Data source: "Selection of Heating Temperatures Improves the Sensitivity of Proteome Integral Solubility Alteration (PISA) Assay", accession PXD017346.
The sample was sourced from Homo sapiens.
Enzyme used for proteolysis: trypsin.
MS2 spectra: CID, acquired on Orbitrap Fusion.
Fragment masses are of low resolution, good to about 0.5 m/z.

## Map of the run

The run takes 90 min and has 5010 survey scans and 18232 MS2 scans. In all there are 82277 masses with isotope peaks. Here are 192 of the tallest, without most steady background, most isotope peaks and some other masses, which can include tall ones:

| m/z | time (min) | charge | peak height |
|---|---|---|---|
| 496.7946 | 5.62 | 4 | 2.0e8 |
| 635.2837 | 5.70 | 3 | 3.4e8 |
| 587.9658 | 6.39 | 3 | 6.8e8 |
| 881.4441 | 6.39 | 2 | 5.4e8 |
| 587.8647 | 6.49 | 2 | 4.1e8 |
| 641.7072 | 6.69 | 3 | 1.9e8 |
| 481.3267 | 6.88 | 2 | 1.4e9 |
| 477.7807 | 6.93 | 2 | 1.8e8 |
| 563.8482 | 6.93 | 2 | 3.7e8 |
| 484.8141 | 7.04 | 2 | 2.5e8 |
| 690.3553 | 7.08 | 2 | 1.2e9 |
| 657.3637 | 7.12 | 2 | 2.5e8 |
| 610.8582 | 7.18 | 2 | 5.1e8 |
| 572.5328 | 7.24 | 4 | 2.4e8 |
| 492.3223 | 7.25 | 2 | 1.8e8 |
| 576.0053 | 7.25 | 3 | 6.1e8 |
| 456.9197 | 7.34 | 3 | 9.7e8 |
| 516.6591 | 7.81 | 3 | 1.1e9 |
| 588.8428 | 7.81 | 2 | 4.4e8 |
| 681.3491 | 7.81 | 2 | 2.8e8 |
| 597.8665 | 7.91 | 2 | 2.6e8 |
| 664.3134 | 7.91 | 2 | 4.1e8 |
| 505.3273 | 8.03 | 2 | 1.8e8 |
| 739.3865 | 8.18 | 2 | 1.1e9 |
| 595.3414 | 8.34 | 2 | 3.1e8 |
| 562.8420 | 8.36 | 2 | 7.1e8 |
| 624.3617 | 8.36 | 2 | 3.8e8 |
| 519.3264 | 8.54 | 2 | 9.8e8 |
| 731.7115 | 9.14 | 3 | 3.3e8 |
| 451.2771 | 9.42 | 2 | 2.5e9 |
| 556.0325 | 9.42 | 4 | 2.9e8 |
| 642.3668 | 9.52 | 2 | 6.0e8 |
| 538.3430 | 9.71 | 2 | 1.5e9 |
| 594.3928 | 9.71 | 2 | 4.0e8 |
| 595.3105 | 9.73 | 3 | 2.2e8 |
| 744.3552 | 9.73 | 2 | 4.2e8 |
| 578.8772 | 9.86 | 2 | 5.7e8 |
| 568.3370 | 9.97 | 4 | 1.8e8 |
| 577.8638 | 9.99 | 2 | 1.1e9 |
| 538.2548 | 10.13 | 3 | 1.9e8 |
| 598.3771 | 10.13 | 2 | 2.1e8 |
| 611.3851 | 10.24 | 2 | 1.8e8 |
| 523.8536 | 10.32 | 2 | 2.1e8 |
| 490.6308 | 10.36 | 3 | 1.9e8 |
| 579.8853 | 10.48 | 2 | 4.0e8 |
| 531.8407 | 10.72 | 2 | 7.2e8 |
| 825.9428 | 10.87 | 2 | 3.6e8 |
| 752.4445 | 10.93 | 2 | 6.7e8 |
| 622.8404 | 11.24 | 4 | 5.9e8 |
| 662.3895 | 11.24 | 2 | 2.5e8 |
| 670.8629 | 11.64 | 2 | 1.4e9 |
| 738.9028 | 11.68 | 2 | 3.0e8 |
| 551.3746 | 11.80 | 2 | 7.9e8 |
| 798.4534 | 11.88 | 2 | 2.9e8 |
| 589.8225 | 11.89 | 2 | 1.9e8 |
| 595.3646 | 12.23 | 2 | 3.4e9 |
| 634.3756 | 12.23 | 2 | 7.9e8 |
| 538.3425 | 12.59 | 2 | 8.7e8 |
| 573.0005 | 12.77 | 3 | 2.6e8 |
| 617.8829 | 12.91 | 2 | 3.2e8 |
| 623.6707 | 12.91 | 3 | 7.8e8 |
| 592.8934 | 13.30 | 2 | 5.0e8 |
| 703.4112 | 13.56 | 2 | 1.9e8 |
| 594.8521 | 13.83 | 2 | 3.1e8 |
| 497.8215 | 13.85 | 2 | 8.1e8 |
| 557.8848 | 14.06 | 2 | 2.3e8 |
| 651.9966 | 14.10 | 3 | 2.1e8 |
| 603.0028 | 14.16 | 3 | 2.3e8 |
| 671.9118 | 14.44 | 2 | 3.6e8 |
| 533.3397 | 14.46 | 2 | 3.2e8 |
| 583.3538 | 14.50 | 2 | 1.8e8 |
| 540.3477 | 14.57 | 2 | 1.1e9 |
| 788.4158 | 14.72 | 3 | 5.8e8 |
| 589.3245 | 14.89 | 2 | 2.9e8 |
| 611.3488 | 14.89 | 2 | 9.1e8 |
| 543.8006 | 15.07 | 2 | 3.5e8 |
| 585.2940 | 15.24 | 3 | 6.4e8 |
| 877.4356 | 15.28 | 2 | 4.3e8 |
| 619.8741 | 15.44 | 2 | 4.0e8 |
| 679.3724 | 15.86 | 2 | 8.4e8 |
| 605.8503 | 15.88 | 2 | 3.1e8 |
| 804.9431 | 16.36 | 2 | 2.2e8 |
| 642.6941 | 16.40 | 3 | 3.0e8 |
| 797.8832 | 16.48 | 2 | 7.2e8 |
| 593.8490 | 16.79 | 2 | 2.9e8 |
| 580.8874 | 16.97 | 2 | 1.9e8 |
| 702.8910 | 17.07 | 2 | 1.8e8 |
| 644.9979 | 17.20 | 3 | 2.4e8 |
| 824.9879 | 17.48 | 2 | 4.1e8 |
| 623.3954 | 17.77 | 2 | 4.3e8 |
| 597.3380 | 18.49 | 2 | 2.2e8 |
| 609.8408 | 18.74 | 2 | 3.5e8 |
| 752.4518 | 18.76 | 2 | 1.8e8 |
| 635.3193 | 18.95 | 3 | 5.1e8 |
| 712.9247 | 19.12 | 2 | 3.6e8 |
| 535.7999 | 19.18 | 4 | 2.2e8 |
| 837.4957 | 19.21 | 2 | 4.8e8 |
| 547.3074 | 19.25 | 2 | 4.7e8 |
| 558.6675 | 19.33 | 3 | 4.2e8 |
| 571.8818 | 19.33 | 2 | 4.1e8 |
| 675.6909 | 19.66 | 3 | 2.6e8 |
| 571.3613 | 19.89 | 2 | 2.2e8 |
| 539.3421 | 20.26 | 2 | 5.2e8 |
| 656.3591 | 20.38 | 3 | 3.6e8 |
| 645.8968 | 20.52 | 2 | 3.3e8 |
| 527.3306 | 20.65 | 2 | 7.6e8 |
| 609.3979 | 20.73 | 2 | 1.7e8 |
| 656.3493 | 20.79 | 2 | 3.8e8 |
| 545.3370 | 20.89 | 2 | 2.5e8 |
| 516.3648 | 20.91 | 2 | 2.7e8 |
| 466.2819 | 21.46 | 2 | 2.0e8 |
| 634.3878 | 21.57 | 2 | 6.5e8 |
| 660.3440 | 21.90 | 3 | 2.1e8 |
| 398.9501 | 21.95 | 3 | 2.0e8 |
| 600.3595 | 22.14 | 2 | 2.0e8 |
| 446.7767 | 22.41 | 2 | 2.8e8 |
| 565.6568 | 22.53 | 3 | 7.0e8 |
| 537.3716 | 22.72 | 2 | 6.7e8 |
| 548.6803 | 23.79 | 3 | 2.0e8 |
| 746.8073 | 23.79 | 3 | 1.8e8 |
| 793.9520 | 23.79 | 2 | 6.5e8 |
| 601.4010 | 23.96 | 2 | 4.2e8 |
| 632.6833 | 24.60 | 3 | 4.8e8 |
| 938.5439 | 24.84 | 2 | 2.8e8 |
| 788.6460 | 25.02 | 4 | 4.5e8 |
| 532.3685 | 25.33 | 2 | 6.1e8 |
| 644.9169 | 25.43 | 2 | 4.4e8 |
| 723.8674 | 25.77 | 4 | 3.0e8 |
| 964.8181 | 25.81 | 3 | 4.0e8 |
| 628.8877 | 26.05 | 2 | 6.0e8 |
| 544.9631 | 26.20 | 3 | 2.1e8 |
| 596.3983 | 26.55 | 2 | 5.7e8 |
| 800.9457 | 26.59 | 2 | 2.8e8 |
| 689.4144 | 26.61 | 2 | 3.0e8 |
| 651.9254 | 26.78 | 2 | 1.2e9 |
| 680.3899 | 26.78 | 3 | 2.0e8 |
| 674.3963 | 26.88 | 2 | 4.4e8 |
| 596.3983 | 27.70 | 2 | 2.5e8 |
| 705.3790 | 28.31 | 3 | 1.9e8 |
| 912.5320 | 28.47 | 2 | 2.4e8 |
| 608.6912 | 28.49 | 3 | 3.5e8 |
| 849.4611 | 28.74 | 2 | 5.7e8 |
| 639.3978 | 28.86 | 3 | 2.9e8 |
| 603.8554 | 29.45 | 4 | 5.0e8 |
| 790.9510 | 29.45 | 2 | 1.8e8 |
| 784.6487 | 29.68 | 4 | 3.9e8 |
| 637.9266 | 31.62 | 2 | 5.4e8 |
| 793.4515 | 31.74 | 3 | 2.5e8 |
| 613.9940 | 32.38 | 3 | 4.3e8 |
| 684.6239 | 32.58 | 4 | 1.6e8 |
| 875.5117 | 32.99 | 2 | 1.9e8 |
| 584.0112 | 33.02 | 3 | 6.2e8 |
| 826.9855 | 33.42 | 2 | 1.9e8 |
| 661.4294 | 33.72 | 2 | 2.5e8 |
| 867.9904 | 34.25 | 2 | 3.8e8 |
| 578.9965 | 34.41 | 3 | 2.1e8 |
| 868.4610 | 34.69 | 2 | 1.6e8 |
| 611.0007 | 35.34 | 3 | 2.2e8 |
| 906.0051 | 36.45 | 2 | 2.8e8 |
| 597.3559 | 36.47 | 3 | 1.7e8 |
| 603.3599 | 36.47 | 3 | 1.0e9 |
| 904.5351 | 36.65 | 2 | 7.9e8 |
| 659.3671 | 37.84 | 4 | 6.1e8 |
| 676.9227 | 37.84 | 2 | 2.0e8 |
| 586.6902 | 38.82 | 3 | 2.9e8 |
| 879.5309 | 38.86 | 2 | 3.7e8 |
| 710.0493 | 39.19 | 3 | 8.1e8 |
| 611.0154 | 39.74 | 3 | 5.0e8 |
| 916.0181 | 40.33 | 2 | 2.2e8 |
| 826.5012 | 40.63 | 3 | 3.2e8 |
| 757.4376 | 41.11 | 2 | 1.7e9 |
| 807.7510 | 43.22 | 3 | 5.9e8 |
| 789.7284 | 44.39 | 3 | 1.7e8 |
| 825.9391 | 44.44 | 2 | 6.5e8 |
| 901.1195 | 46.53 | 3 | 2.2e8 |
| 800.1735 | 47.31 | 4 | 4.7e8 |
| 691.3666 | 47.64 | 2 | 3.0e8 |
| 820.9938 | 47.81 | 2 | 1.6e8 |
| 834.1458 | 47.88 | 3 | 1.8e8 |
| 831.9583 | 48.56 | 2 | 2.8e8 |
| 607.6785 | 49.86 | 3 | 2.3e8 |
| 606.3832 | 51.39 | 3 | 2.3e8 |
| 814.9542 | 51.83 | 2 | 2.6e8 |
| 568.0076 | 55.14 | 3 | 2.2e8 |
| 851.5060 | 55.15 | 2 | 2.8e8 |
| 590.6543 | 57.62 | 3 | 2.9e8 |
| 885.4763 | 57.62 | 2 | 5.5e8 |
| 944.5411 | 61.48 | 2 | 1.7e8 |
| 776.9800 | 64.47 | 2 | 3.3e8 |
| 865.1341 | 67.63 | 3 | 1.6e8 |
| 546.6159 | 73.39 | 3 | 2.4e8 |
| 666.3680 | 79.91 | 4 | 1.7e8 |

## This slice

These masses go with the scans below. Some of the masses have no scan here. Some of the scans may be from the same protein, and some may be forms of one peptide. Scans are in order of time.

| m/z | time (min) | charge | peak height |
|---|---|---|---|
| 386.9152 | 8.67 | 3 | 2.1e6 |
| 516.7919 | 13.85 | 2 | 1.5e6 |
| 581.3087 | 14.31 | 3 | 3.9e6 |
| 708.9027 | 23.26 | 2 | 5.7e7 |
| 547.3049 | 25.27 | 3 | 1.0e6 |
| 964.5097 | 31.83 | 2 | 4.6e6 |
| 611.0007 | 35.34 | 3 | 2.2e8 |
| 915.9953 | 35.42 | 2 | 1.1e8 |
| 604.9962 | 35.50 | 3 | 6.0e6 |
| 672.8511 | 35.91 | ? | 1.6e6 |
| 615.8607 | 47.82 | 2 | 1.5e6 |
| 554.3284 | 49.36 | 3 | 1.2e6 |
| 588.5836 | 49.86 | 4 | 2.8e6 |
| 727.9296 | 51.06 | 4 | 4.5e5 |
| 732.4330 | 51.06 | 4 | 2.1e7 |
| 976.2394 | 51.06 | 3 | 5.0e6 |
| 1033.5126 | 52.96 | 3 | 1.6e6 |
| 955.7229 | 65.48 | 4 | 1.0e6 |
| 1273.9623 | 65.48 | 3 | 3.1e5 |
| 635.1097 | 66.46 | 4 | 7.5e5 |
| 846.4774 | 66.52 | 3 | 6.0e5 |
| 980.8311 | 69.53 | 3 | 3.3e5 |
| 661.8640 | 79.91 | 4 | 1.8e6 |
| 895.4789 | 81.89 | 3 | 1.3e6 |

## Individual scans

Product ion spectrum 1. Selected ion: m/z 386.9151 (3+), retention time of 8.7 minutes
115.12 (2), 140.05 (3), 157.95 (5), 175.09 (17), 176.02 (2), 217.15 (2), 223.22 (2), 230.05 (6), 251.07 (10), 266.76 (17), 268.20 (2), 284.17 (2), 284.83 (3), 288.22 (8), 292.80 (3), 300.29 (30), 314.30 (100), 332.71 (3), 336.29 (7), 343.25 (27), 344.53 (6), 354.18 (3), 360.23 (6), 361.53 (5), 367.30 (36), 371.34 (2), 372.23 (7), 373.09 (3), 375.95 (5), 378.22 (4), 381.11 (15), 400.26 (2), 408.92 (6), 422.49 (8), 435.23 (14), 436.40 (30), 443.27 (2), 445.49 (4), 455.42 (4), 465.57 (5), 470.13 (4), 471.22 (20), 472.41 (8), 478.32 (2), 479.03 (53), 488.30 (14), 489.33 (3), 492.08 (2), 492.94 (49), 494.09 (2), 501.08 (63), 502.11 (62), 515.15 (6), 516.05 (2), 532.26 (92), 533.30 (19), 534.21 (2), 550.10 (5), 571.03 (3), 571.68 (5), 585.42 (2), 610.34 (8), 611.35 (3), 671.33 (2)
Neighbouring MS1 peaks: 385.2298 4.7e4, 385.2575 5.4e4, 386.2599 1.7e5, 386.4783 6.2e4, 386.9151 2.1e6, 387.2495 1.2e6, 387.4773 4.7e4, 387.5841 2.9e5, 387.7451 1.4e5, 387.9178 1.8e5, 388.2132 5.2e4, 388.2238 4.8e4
Matches:
- [TMT6plex]-LQRPFLR (99%)
Source protein: MARVEL domain-containing protein 1 (MARVELD1, Q9BSK0)
Interpreted peaks: 175.09 y1 | 266.76 y4++ | 288.22 y2 | 314.30 b3++ | 343.25 b1 | 381.11 precursor-H2O+++ | 435.23 y3 | 436.40 b5++ | 471.22 b2 | 472.41 b2 isotope | 492.94 b6++ | 532.26 y4 | 533.30 y4 isotope | 610.34 b3-NH3 | 611.35 b3-NH3 isotope

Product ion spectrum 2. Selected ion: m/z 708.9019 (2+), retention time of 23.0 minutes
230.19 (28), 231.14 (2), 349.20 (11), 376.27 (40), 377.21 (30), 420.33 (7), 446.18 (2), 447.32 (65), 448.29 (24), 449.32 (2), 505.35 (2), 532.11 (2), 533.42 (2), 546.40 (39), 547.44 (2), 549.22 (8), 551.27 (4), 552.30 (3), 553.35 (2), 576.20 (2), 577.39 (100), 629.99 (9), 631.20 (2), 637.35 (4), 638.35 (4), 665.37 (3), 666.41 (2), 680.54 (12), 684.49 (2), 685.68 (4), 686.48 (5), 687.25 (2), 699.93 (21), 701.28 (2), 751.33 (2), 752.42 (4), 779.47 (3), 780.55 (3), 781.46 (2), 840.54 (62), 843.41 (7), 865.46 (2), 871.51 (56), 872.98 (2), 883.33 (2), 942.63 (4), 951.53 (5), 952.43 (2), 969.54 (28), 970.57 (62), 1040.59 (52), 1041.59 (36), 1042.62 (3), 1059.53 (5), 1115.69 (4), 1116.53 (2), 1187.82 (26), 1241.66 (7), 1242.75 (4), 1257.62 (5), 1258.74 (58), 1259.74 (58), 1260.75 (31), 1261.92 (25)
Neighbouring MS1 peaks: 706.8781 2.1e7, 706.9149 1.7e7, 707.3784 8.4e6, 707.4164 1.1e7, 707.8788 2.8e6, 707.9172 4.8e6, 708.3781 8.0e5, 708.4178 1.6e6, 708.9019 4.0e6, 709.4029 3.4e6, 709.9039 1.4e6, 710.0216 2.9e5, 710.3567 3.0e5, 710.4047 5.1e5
Matches:
- [TMT6plex]-FAEMYVAK[TMT6plex] (99%)
Source protein: Elongation factor 2 (EEF2, P13639)
Interpreted peaks: 349.20 a1 | 376.27 y1 | 420.33 a2 | 447.32 y2 | 448.29 b2 | 449.32 b2 isotope | 546.40 y3 | 547.44 y3 isotope | 577.39 b3 | 699.93 precursor-H2O++ | 840.54 y5 | 843.41 a5 | 871.51 b5 | 951.53 y6-H2O | 969.54 y6 | 970.57 b6 | 1040.59 y7

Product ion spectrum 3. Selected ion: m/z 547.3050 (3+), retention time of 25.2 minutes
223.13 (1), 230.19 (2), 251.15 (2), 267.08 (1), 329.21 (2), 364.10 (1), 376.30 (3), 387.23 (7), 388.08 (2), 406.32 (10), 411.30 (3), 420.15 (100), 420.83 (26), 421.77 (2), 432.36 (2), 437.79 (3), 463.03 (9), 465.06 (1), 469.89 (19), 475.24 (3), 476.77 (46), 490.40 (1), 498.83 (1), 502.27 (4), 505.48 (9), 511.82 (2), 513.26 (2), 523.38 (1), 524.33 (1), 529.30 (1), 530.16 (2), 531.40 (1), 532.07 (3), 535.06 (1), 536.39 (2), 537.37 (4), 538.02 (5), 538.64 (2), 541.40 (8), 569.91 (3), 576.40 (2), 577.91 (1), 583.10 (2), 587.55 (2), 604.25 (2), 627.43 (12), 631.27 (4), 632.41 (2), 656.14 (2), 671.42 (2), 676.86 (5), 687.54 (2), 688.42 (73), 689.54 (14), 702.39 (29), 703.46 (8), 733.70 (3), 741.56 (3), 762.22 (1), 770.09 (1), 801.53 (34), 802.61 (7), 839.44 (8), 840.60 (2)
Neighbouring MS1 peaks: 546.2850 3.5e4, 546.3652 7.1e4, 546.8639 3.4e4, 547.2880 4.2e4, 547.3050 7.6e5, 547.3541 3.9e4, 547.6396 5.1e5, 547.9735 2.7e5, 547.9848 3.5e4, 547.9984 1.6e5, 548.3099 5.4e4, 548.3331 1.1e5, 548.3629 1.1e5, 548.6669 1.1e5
Matches:
- [TMT6plex]-VFPEHIGEDVLR (99%)
Source protein: KIF-binding protein (KIFBP, Q96EK5)
Interpreted peaks: 329.21 b1 | 387.23 y3 | 388.08 y3 isotope | 420.15 b5++ | 469.89 y8++ | 476.77 b6++ | 502.27 y4 | 505.48 b7++ | 569.91 b8++ | 627.43 b9++ | 631.27 y5 | 632.41 y5 isotope | 676.86 b10++ | 688.42 y6 | 689.54 y6 isotope | 702.39 b4 | 703.46 b4 isotope | 801.53 y7 | 802.61 y7 isotope | 839.44 b5 | 840.60 b5 isotope

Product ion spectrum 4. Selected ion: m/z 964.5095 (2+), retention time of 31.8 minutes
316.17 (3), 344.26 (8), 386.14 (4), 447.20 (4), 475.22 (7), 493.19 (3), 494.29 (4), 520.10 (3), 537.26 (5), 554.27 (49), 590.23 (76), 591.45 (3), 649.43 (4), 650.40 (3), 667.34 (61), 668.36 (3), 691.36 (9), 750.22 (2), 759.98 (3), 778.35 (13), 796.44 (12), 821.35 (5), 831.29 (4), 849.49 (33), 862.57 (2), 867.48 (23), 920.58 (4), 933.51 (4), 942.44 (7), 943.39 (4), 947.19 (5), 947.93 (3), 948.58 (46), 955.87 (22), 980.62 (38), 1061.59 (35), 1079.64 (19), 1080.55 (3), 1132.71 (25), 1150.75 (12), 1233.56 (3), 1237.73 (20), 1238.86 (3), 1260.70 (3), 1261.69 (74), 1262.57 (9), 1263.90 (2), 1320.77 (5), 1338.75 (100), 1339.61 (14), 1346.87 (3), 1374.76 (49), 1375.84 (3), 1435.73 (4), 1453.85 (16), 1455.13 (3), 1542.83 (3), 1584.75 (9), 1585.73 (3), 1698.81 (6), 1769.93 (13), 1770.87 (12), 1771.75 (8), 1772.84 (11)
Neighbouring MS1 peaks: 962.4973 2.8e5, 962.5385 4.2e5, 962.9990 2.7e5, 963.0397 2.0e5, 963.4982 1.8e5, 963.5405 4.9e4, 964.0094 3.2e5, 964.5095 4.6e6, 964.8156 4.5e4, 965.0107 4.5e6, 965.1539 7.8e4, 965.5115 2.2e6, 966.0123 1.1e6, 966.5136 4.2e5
Matches:
- [TMT6plex]-NMDTSAVLAEIPAGPGR (99%)
Source protein: Nuclear receptor-binding protein (NRBP1, Q9UHY1)
Interpreted peaks: 316.17 a1 | 344.26 b1 | 386.14 y4 | 447.20 a2 | 475.22 b2 | 537.26 y6-NH3 | 554.27 y6 | 590.23 b3 | 649.43 y7-H2O | 667.34 y7 | 668.36 y7 isotope | 691.36 b4 | 778.35 b5 | 796.44 y8 | 821.35 a6 | 831.29 b6-H2O | 849.49 b6 | 867.48 y9 | 920.58 a7 | 948.58 b7 | 955.87 precursor-H2O++ | 980.62 y10 | 1061.59 b8 | 1079.64 y11 | 1080.55 y11 isotope | 1132.71 b9 or y12-H2O | 1150.75 y12 | 1237.73 y13 | 1238.86 y13 isotope | 1261.69 b10 | 1262.57 b10 isotope | 1320.77 y14-H2O | 1338.75 y14 | 1339.61 y14 isotope | 1374.76 b11 | 1375.84 b11 isotope | 1435.73 y15-H2O | 1453.85 y15 | 1542.83 b13 | 1584.75 y16 | 1585.73 y16 isotope

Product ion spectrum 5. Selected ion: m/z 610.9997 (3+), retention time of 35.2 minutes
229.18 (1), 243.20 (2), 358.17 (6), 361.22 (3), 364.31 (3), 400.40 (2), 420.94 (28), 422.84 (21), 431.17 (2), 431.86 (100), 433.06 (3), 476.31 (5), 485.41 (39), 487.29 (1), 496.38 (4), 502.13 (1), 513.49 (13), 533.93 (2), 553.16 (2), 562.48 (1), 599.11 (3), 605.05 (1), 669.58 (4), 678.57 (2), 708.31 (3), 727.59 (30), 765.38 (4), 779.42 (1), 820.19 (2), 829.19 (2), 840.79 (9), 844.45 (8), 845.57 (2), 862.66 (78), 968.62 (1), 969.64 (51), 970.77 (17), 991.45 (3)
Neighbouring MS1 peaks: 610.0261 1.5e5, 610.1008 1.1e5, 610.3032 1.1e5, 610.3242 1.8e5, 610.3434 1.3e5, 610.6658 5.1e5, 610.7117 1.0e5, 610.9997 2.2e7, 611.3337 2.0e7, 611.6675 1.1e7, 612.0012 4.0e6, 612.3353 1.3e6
Matches:
- [TMT6plex]-AVLVDLEPGTMDSVR (99%)
Source protein: Tubulin beta-4B chain (TUBB4B, P68371) (or a close relative)
Interpreted peaks: 361.22 y3 | 400.40 b2 | 420.94 b6++ | 422.84 y8-H2O++ | 431.86 y8++ | 476.31 y4 | 485.41 a3 or b7++ | 513.49 b3 | 669.58 b11-H2O++ | 708.31 y6 | 727.59 b5 | 765.38 y7 | 840.79 b6 | 844.45 y8-H2O | 845.57 y8-H2O isotope | 862.66 y8 | 969.64 b7 | 970.77 b7 isotope | 991.45 y9

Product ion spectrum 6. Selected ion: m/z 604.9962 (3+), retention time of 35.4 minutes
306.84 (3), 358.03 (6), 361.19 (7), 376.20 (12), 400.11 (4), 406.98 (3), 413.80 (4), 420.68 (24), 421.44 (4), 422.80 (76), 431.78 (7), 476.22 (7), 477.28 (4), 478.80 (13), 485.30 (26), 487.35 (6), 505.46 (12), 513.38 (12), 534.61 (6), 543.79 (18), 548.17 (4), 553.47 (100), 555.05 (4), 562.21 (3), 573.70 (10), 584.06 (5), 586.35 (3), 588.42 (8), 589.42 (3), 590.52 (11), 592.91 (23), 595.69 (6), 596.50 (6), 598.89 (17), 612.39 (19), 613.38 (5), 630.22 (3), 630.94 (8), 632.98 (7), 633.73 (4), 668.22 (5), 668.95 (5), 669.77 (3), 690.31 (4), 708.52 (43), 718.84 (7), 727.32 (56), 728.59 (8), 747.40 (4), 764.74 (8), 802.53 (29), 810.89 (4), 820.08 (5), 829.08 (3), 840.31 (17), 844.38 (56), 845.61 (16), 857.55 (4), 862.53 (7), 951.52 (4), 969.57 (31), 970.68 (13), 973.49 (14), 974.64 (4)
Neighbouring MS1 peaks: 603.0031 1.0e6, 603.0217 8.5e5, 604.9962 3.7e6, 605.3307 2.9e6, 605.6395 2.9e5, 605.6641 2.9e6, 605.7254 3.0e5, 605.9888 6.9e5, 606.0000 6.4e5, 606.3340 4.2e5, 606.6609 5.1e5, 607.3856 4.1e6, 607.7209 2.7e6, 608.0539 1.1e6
Matches: unknown

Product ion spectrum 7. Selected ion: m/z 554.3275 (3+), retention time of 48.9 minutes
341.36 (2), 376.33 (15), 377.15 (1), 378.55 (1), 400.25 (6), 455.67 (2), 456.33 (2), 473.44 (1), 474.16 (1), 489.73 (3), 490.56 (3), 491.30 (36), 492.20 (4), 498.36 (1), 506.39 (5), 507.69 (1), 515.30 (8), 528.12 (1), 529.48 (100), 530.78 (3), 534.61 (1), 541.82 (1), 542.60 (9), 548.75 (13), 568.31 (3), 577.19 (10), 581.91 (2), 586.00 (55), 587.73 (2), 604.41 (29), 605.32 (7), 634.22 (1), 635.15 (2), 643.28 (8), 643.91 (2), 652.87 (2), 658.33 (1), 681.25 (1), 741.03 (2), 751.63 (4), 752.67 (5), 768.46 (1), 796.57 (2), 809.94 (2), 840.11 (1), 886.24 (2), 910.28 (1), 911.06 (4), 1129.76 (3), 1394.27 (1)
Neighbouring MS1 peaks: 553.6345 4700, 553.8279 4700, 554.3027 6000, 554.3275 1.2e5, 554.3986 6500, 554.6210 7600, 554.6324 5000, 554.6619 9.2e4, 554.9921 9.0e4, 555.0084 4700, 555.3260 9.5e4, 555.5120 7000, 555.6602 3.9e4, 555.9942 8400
Matches:
- [TMT6plex]-GIPALDNFLDK[TMT6plex] (99%)
Source protein: Elongation factor 2 (EEF2, P13639)
Interpreted peaks: 341.36 b5++ | 376.33 y1 | 377.15 y1 isotope | 400.25 b2 | 455.67 b7++ | 491.30 y2 | 492.20 y2 isotope | 529.48 b8++ | 548.75 precursor-H2O+++ | 568.31 b4 | 577.19 b9-H2O++ | 586.00 b9++ | 604.41 y3 | 605.32 y3 isotope | 643.28 b10++ | 751.63 y4 | 796.57 b6

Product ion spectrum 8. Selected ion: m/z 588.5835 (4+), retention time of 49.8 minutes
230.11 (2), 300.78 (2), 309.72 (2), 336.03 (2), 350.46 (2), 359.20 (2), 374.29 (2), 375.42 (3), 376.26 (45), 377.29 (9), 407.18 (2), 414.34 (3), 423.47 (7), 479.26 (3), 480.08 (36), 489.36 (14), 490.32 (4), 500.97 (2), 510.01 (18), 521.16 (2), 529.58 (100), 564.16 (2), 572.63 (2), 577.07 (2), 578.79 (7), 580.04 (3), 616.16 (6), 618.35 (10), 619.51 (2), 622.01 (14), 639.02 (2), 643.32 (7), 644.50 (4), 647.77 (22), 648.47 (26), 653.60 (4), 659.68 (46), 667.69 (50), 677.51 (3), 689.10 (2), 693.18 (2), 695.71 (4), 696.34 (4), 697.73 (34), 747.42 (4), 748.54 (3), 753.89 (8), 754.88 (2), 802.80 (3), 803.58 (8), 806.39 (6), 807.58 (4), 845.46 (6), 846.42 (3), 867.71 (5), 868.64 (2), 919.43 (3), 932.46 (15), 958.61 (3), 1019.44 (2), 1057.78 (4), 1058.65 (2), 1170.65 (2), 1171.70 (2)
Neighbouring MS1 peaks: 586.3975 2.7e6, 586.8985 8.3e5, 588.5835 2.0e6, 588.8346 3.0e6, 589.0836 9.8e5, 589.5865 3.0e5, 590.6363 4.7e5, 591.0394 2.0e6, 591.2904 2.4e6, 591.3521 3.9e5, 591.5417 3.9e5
Matches:
- [TMT6plex]-SLGETQLVLYGDVEELK[TMT6plex] (99%)
Source protein: Cytoskeleton-associated protein 4 (CKAP4, Q07065)
Interpreted peaks: 309.72 y3++ | 374.29 y4++ | 376.26 y1 | 377.29 y1 isotope | 489.36 y2 | 490.32 y2 isotope | 510.01 y7++ | 529.58 b8++ | 618.35 y3 | 619.51 y3 isotope | 647.77 y9++ | 667.69 b10++ | 697.73 y10++ | 747.42 y4 | 753.89 y11++ or b12++ | 845.46 b6 | 932.46 b15++ | 958.61 b7 | 1170.65 b9

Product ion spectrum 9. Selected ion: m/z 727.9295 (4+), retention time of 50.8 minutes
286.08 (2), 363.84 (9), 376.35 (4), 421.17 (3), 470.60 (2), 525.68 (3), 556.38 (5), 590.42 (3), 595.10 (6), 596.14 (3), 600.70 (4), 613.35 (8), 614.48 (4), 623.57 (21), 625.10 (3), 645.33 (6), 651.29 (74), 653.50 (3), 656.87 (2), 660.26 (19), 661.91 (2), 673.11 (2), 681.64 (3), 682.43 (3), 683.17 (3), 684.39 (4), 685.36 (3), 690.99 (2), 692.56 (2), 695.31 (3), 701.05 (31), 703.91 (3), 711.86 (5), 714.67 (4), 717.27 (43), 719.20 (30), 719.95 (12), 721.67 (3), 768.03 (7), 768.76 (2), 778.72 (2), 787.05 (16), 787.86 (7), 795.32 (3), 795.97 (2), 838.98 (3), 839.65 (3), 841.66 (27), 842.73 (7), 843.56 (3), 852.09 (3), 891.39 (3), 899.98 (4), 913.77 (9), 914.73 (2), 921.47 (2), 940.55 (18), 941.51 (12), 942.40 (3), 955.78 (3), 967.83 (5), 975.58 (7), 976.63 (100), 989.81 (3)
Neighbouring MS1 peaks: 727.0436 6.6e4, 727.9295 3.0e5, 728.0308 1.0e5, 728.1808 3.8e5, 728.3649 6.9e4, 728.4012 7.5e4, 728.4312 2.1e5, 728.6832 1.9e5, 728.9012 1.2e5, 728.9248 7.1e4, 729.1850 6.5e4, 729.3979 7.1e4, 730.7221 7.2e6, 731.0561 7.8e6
Matches: none found

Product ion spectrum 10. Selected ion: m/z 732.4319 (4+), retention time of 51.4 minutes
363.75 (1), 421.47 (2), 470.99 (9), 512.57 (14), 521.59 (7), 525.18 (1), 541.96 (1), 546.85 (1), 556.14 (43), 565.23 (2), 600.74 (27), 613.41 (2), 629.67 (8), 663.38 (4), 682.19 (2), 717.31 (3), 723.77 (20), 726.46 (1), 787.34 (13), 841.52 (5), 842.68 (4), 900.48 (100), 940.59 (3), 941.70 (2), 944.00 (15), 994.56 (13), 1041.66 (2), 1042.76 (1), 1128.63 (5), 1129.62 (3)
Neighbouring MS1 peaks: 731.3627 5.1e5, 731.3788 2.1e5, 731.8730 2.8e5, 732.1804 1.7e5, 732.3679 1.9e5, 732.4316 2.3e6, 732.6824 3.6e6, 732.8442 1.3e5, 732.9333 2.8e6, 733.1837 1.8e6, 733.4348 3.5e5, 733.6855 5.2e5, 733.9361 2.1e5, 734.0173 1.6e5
Matches:
- [TMT6plex]-IAAAGLDVTSPEPLPTNHPLLTLK[TMT6plex] (90%)
Source protein: Glyoxylate reductase/hydroxypyruvate reductase (GRHPR, Q9UBQ7)
Interpreted peaks: 421.47 b7++ | 470.99 b8++ | 600.74 y14+++ | 613.41 b5 | 629.67 y15+++ | 663.38 y16+++ | 682.19 y10++ | 726.46 b6 | 787.34 y12++ | 841.52 b7 | 900.48 y14++ | 940.59 b8 | 941.70 b8 isotope | 944.00 y15++ | 994.56 y16++ | 1041.66 b9 | 1042.76 b9 isotope | 1128.63 b10 | 1129.62 b10 isotope

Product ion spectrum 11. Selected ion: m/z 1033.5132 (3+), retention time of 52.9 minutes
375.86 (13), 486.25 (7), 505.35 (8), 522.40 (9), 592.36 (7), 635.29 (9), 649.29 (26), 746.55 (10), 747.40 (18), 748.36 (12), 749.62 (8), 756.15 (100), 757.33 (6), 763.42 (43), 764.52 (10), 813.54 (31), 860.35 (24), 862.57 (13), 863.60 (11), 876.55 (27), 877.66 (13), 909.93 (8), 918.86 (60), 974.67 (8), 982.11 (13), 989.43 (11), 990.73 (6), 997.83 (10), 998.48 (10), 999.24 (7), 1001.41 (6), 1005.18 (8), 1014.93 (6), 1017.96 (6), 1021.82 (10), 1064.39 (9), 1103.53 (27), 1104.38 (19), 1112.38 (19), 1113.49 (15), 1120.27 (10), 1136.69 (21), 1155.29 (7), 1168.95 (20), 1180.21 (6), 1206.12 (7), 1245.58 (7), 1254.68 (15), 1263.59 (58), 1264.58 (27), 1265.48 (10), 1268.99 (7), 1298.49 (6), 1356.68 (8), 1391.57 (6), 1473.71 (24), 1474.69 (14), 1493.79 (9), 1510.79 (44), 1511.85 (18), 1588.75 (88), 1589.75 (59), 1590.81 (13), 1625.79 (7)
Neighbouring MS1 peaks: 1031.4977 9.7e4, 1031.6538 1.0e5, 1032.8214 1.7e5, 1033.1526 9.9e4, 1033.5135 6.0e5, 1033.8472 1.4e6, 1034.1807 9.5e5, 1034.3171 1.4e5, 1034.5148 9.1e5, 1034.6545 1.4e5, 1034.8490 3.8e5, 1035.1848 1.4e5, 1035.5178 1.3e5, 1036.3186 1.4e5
Matches:
- [TMT6plex]-DLC[Carbamidomethyl]ELNEC[Carbamidomethyl]PLDPGGYFIINGSEK[TMT6plex] (99%)
Source protein: DNA-directed RNA polymerase II subunit RPB2 (POLR2B, P30876)
Interpreted peaks: 505.35 y2 | 592.36 y3 | 649.29 y4 | 747.40 b4 | 756.15 y12++ | 763.42 y5 | 764.52 y5 isotope | 813.54 y13++ | 860.35 b5 | 876.55 y6 | 877.66 y6 isotope | 918.86 y15++ | 974.67 b6 | 982.11 b15++ | 989.43 y16-H2O++ or y7 | 998.48 y16++ | 1103.53 b7 | 1104.38 b7 isotope | 1112.38 b17++ | 1120.27 y18++ | 1136.69 y8 | 1168.95 b18++ | 1263.59 b8 | 1264.58 b8 isotope | 1356.68 y10 | 1473.71 b10 | 1474.69 b10 isotope | 1493.79 y12-NH3 | 1510.79 y12 | 1511.85 y12 isotope | 1588.75 b11 | 1589.75 b11 isotope | 1625.79 y13

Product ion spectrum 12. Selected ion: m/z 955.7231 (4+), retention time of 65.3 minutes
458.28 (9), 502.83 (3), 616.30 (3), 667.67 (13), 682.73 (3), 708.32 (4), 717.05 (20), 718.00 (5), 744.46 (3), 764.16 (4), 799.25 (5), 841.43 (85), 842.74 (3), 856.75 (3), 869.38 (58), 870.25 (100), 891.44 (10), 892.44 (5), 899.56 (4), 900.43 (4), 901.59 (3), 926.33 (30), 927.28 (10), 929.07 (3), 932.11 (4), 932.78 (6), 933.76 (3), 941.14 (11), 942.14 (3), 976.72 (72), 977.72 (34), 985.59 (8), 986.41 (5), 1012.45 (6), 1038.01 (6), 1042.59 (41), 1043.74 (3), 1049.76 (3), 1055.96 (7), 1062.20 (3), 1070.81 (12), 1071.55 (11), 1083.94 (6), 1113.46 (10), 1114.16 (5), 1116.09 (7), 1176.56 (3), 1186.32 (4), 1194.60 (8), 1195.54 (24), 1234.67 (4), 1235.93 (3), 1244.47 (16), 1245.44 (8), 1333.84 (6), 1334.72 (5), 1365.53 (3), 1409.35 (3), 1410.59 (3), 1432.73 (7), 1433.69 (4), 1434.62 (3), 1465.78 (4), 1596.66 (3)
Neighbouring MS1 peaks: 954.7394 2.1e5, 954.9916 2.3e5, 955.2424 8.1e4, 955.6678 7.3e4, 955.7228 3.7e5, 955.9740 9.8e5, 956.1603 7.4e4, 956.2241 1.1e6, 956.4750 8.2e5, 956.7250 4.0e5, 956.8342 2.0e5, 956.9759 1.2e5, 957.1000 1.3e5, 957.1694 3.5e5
Matches:
- [TMT6plex]-GISEAGFLDDVVYDSTALGPGYDRPFQFDPSVR (90%)
Source protein: Isoform 2 of Extracellular matrix organizing protein FRAS1 (FRAS1, Q86XX4-2)
Interpreted peaks: 458.28 y4 | 616.30 b4 | 667.67 b11++ | 717.05 b12++ | 744.46 b6 | 869.38 y15++ | 891.44 b7 | 892.44 b7 isotope | 926.33 y16++ | 941.14 b16-H2O++ | 976.72 b17-H2O++ | 985.59 b17++ | 1070.81 b19++ | 1113.46 y20++ | 1194.60 y21++ | 1234.67 b10 | 1244.47 y22++ | 1333.84 b11 | 1334.72 b11 isotope | 1432.73 b12 | 1433.69 b12 isotope

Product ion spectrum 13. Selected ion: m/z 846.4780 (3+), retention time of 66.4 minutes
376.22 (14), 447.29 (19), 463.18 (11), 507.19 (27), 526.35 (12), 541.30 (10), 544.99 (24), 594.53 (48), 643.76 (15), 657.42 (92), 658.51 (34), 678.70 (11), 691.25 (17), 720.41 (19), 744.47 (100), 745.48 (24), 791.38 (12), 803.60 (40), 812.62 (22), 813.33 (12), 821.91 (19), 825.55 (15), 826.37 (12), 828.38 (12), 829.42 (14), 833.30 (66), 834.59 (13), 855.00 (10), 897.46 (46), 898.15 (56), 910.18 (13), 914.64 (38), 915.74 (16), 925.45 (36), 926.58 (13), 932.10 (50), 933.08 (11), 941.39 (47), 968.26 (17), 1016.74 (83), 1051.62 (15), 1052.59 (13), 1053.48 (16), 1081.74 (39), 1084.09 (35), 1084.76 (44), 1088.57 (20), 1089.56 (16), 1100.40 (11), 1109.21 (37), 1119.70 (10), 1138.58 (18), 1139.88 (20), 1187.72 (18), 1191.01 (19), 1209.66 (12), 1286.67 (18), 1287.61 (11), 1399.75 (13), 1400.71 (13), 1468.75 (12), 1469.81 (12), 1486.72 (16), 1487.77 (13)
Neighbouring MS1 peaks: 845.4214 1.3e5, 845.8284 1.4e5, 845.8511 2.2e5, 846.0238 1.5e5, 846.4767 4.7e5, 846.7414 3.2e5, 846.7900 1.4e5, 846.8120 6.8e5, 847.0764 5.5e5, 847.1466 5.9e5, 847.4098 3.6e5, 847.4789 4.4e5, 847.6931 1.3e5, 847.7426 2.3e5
Matches:
- [TMT6plex]-QAFDYAYVVLSHAVSPIAK[TMT6plex] (99%)
Source protein: Terminal nucleotidyltransferase 4B (TENT4B, Q8NDF8)
Interpreted peaks: 376.22 y1 | 447.29 y2 | 526.35 y8++ | 594.53 b8++ | 643.76 b9++ | 657.42 y4 | 658.51 y4 isotope | 691.25 b4 | 744.47 y5 | 745.48 y5 isotope | 803.60 b12-H2O++ | 812.62 b12++ | 825.55 y6-H2O | 897.46 b14++ | 914.64 y7 | 915.74 y7 isotope | 925.45 b6 | 926.58 b6 isotope | 932.10 b15-H2O++ | 941.39 b15++ | 1051.62 y8 | 1081.74 b18++ | 1088.57 b7 | 1089.56 b7 isotope | 1138.58 y9 | 1187.72 b8 | 1286.67 b9 | 1287.61 b9 isotope | 1399.75 b10 | 1400.71 b10 isotope | 1468.75 b11-H2O | 1469.81 b11-H2O isotope | 1486.72 b11 | 1487.77 b11 isotope

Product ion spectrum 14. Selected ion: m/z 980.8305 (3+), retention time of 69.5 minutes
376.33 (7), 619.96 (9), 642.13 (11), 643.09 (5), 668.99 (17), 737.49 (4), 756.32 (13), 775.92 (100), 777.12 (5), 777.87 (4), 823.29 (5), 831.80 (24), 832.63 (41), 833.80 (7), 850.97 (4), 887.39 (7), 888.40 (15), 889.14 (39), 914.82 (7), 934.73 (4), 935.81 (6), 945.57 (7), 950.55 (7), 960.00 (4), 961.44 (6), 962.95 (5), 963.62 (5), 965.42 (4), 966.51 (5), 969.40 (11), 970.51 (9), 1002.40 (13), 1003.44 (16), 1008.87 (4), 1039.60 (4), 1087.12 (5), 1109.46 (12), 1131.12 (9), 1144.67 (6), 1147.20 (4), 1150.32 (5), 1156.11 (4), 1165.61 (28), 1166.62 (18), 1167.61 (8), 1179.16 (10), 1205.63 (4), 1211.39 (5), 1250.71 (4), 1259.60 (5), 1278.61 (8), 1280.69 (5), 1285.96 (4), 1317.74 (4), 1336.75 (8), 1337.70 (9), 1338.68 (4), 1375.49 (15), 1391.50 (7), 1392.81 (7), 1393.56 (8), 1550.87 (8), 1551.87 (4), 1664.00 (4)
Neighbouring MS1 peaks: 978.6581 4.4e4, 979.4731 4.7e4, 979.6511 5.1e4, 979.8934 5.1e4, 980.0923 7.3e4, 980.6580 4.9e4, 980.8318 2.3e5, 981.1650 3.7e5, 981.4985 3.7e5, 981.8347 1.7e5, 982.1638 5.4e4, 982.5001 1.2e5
Matches:
- [TMT6plex]-LPALLDEQQVNVLLYDMNGC[Carbamidomethyl]YSR (90%)
Source protein: DNA-binding protein inhibitor ID-1 (ID1, P41134)
Interpreted peaks: 642.13 y5 | 643.09 y5 isotope | 668.99 b10++ | 737.49 b5 | 756.32 y6 | 775.92 b12++ | 831.80 b13++ | 887.39 y7 | 888.40 b14++ | 963.62 b7-H2O | 1002.40 y8 | 1109.46 b8 | 1165.61 y9 | 1166.62 y9 isotope | 1278.61 y10 | 1336.75 b10 | 1391.50 y11

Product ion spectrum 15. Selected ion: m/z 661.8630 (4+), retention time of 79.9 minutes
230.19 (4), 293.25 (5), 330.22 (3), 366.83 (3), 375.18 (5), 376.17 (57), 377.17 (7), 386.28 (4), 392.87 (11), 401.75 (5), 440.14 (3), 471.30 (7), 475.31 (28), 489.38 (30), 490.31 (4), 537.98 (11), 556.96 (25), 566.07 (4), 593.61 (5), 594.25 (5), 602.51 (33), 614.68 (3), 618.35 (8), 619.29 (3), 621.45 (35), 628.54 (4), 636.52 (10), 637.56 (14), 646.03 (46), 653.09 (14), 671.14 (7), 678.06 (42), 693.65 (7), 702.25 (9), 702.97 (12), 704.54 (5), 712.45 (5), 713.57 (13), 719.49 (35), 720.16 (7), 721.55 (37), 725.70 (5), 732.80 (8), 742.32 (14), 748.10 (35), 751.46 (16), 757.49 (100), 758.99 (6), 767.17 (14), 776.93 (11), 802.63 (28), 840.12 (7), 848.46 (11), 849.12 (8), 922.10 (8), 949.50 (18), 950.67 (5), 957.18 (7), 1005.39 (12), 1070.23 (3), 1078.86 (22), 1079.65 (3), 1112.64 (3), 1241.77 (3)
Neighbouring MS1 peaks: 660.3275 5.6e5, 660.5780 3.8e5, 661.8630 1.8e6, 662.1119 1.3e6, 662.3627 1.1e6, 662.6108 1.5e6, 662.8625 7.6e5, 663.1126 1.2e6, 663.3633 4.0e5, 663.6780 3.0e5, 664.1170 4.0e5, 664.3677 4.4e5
Matches: no reliable match

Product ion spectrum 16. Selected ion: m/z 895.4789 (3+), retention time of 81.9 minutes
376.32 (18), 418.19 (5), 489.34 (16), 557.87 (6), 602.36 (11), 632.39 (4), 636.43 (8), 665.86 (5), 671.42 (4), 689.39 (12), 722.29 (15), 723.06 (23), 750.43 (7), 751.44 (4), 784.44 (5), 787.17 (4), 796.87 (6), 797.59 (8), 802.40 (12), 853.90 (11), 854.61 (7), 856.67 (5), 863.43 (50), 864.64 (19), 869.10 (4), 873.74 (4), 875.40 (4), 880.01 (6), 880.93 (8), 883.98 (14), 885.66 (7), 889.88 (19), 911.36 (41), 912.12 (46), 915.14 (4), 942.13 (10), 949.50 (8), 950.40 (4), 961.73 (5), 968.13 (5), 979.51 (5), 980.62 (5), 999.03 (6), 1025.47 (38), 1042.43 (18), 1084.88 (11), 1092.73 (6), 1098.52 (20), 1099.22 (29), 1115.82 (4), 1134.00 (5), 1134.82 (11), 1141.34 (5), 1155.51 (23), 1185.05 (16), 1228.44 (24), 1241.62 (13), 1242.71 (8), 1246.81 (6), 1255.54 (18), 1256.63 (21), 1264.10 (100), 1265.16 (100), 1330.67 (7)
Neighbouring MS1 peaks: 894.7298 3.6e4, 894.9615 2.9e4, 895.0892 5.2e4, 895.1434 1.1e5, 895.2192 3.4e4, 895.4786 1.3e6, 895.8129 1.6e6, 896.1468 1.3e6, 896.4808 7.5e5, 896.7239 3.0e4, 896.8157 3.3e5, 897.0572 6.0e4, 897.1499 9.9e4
Matches:
- [TMT6plex]-STAISLFYELSENDLNFIK[TMT6plex], carrying a sodium ion in place of a proton (+21.982 Da) at an undetermined site (90%)
Source protein: Elongation factor 2 (EEF2, P13639)
Interpreted peaks: 376.32 y1 | 418.19 b2 | 489.34 y2 or b3 | 602.36 b4 | 636.43 y3 | 665.86 y9++ | 671.42 b5-H2O | 689.39 b5 | 722.29 y10++ | 750.43 y4 | 751.44 y4 isotope | 784.44 b6-H2O | 787.17 y11++ | 796.87 b12++ | 802.40 b6 | 853.90 b13++ | 863.43 y5 | 889.88 precursor-H2O+++ | 911.36 b14++ | 942.13 y13++ | 949.50 b7 | 950.40 b7 isotope | 968.13 b15++ | 1025.47 b16++ | 1042.43 y15++ | 1092.73 y7 | 1098.52 y16++ or b17++ | 1134.00 y17++ | 1155.51 b18++ | 1185.05 y18++ | 1241.62 b9 | 1242.71 b9 isotope | 1330.67 y9

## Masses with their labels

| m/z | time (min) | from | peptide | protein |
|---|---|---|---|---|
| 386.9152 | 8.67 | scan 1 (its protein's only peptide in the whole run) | [TMT6plex]-LQRPFLR | MARVELD1 (rests on one peptide) |
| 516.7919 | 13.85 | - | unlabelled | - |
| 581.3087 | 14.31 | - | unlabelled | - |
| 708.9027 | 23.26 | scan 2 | [TMT6plex]-FAEMYVAK[TMT6plex] | EEF2 |
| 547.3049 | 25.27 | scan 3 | [TMT6plex]-VFPEHIGEDVLR | KIFBP |
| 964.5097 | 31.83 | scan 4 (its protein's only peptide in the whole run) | [TMT6plex]-NMDTSAVLAEIPAGPGR | NRBP1 (rests on one peptide) |
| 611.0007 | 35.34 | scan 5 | [TMT6plex]-AVLVDLEPGTMDSVR | TUBB4B (or a close relative) |
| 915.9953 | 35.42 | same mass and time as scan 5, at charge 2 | [TMT6plex]-AVLVDLEPGTMDSVR | TUBB4B (or a close relative) |
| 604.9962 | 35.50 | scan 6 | unlabelled | - |
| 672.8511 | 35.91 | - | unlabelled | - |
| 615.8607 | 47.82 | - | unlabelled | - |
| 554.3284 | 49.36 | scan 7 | [TMT6plex]-GIPALDNFLDK[TMT6plex] | EEF2 |
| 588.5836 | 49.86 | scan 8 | [TMT6plex]-SLGETQLVLYGDVEELK[TMT6plex] | CKAP4 |
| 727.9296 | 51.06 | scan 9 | unlabelled | - |
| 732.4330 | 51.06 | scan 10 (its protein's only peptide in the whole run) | [TMT6plex]-IAAAGLDVTSPEPLPTNHPLLTLK[TMT6plex] | GRHPR (rests on one peptide) |
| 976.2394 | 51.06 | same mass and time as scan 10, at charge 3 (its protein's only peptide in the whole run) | [TMT6plex]-IAAAGLDVTSPEPLPTNHPLLTLK[TMT6plex] | GRHPR (rests on one peptide) |
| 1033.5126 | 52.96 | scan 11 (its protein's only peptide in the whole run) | [TMT6plex]-DLC[Carbamidomethyl]ELNEC[Carbamidomethyl]PLDPGGYFIINGSEK[TMT6plex] | POLR2B (rests on one peptide) |
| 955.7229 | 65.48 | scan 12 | [TMT6plex]-GISEAGFLDDVVYDSTALGPGYDRPFQFDPSVR | FRAS1 |
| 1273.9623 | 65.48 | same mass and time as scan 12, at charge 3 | [TMT6plex]-GISEAGFLDDVVYDSTALGPGYDRPFQFDPSVR | FRAS1 |
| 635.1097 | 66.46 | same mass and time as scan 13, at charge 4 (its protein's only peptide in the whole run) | [TMT6plex]-QAFDYAYVVLSHAVSPIAK[TMT6plex] | TENT4B (rests on one peptide) |
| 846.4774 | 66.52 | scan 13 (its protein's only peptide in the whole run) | [TMT6plex]-QAFDYAYVVLSHAVSPIAK[TMT6plex] | TENT4B (rests on one peptide) |
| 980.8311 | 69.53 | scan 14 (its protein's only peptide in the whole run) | [TMT6plex]-LPALLDEQQVNVLLYDMNGC[Carbamidomethyl]YSR | ID1 (rests on one peptide) |
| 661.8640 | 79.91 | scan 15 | unlabelled | - |
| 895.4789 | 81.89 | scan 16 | [TMT6plex]-STAISLFYELSENDLNFIK[TMT6plex] + a sodium ion in place of a proton (+21.982 Da) (site open) | EEF2 |

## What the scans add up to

- Scans 2, 7 and 16: 3 peptides of Elongation factor 2 (EEF2, P13639). These scans cover residues 72-90, 228-235 and 847-857 of its 858 residues.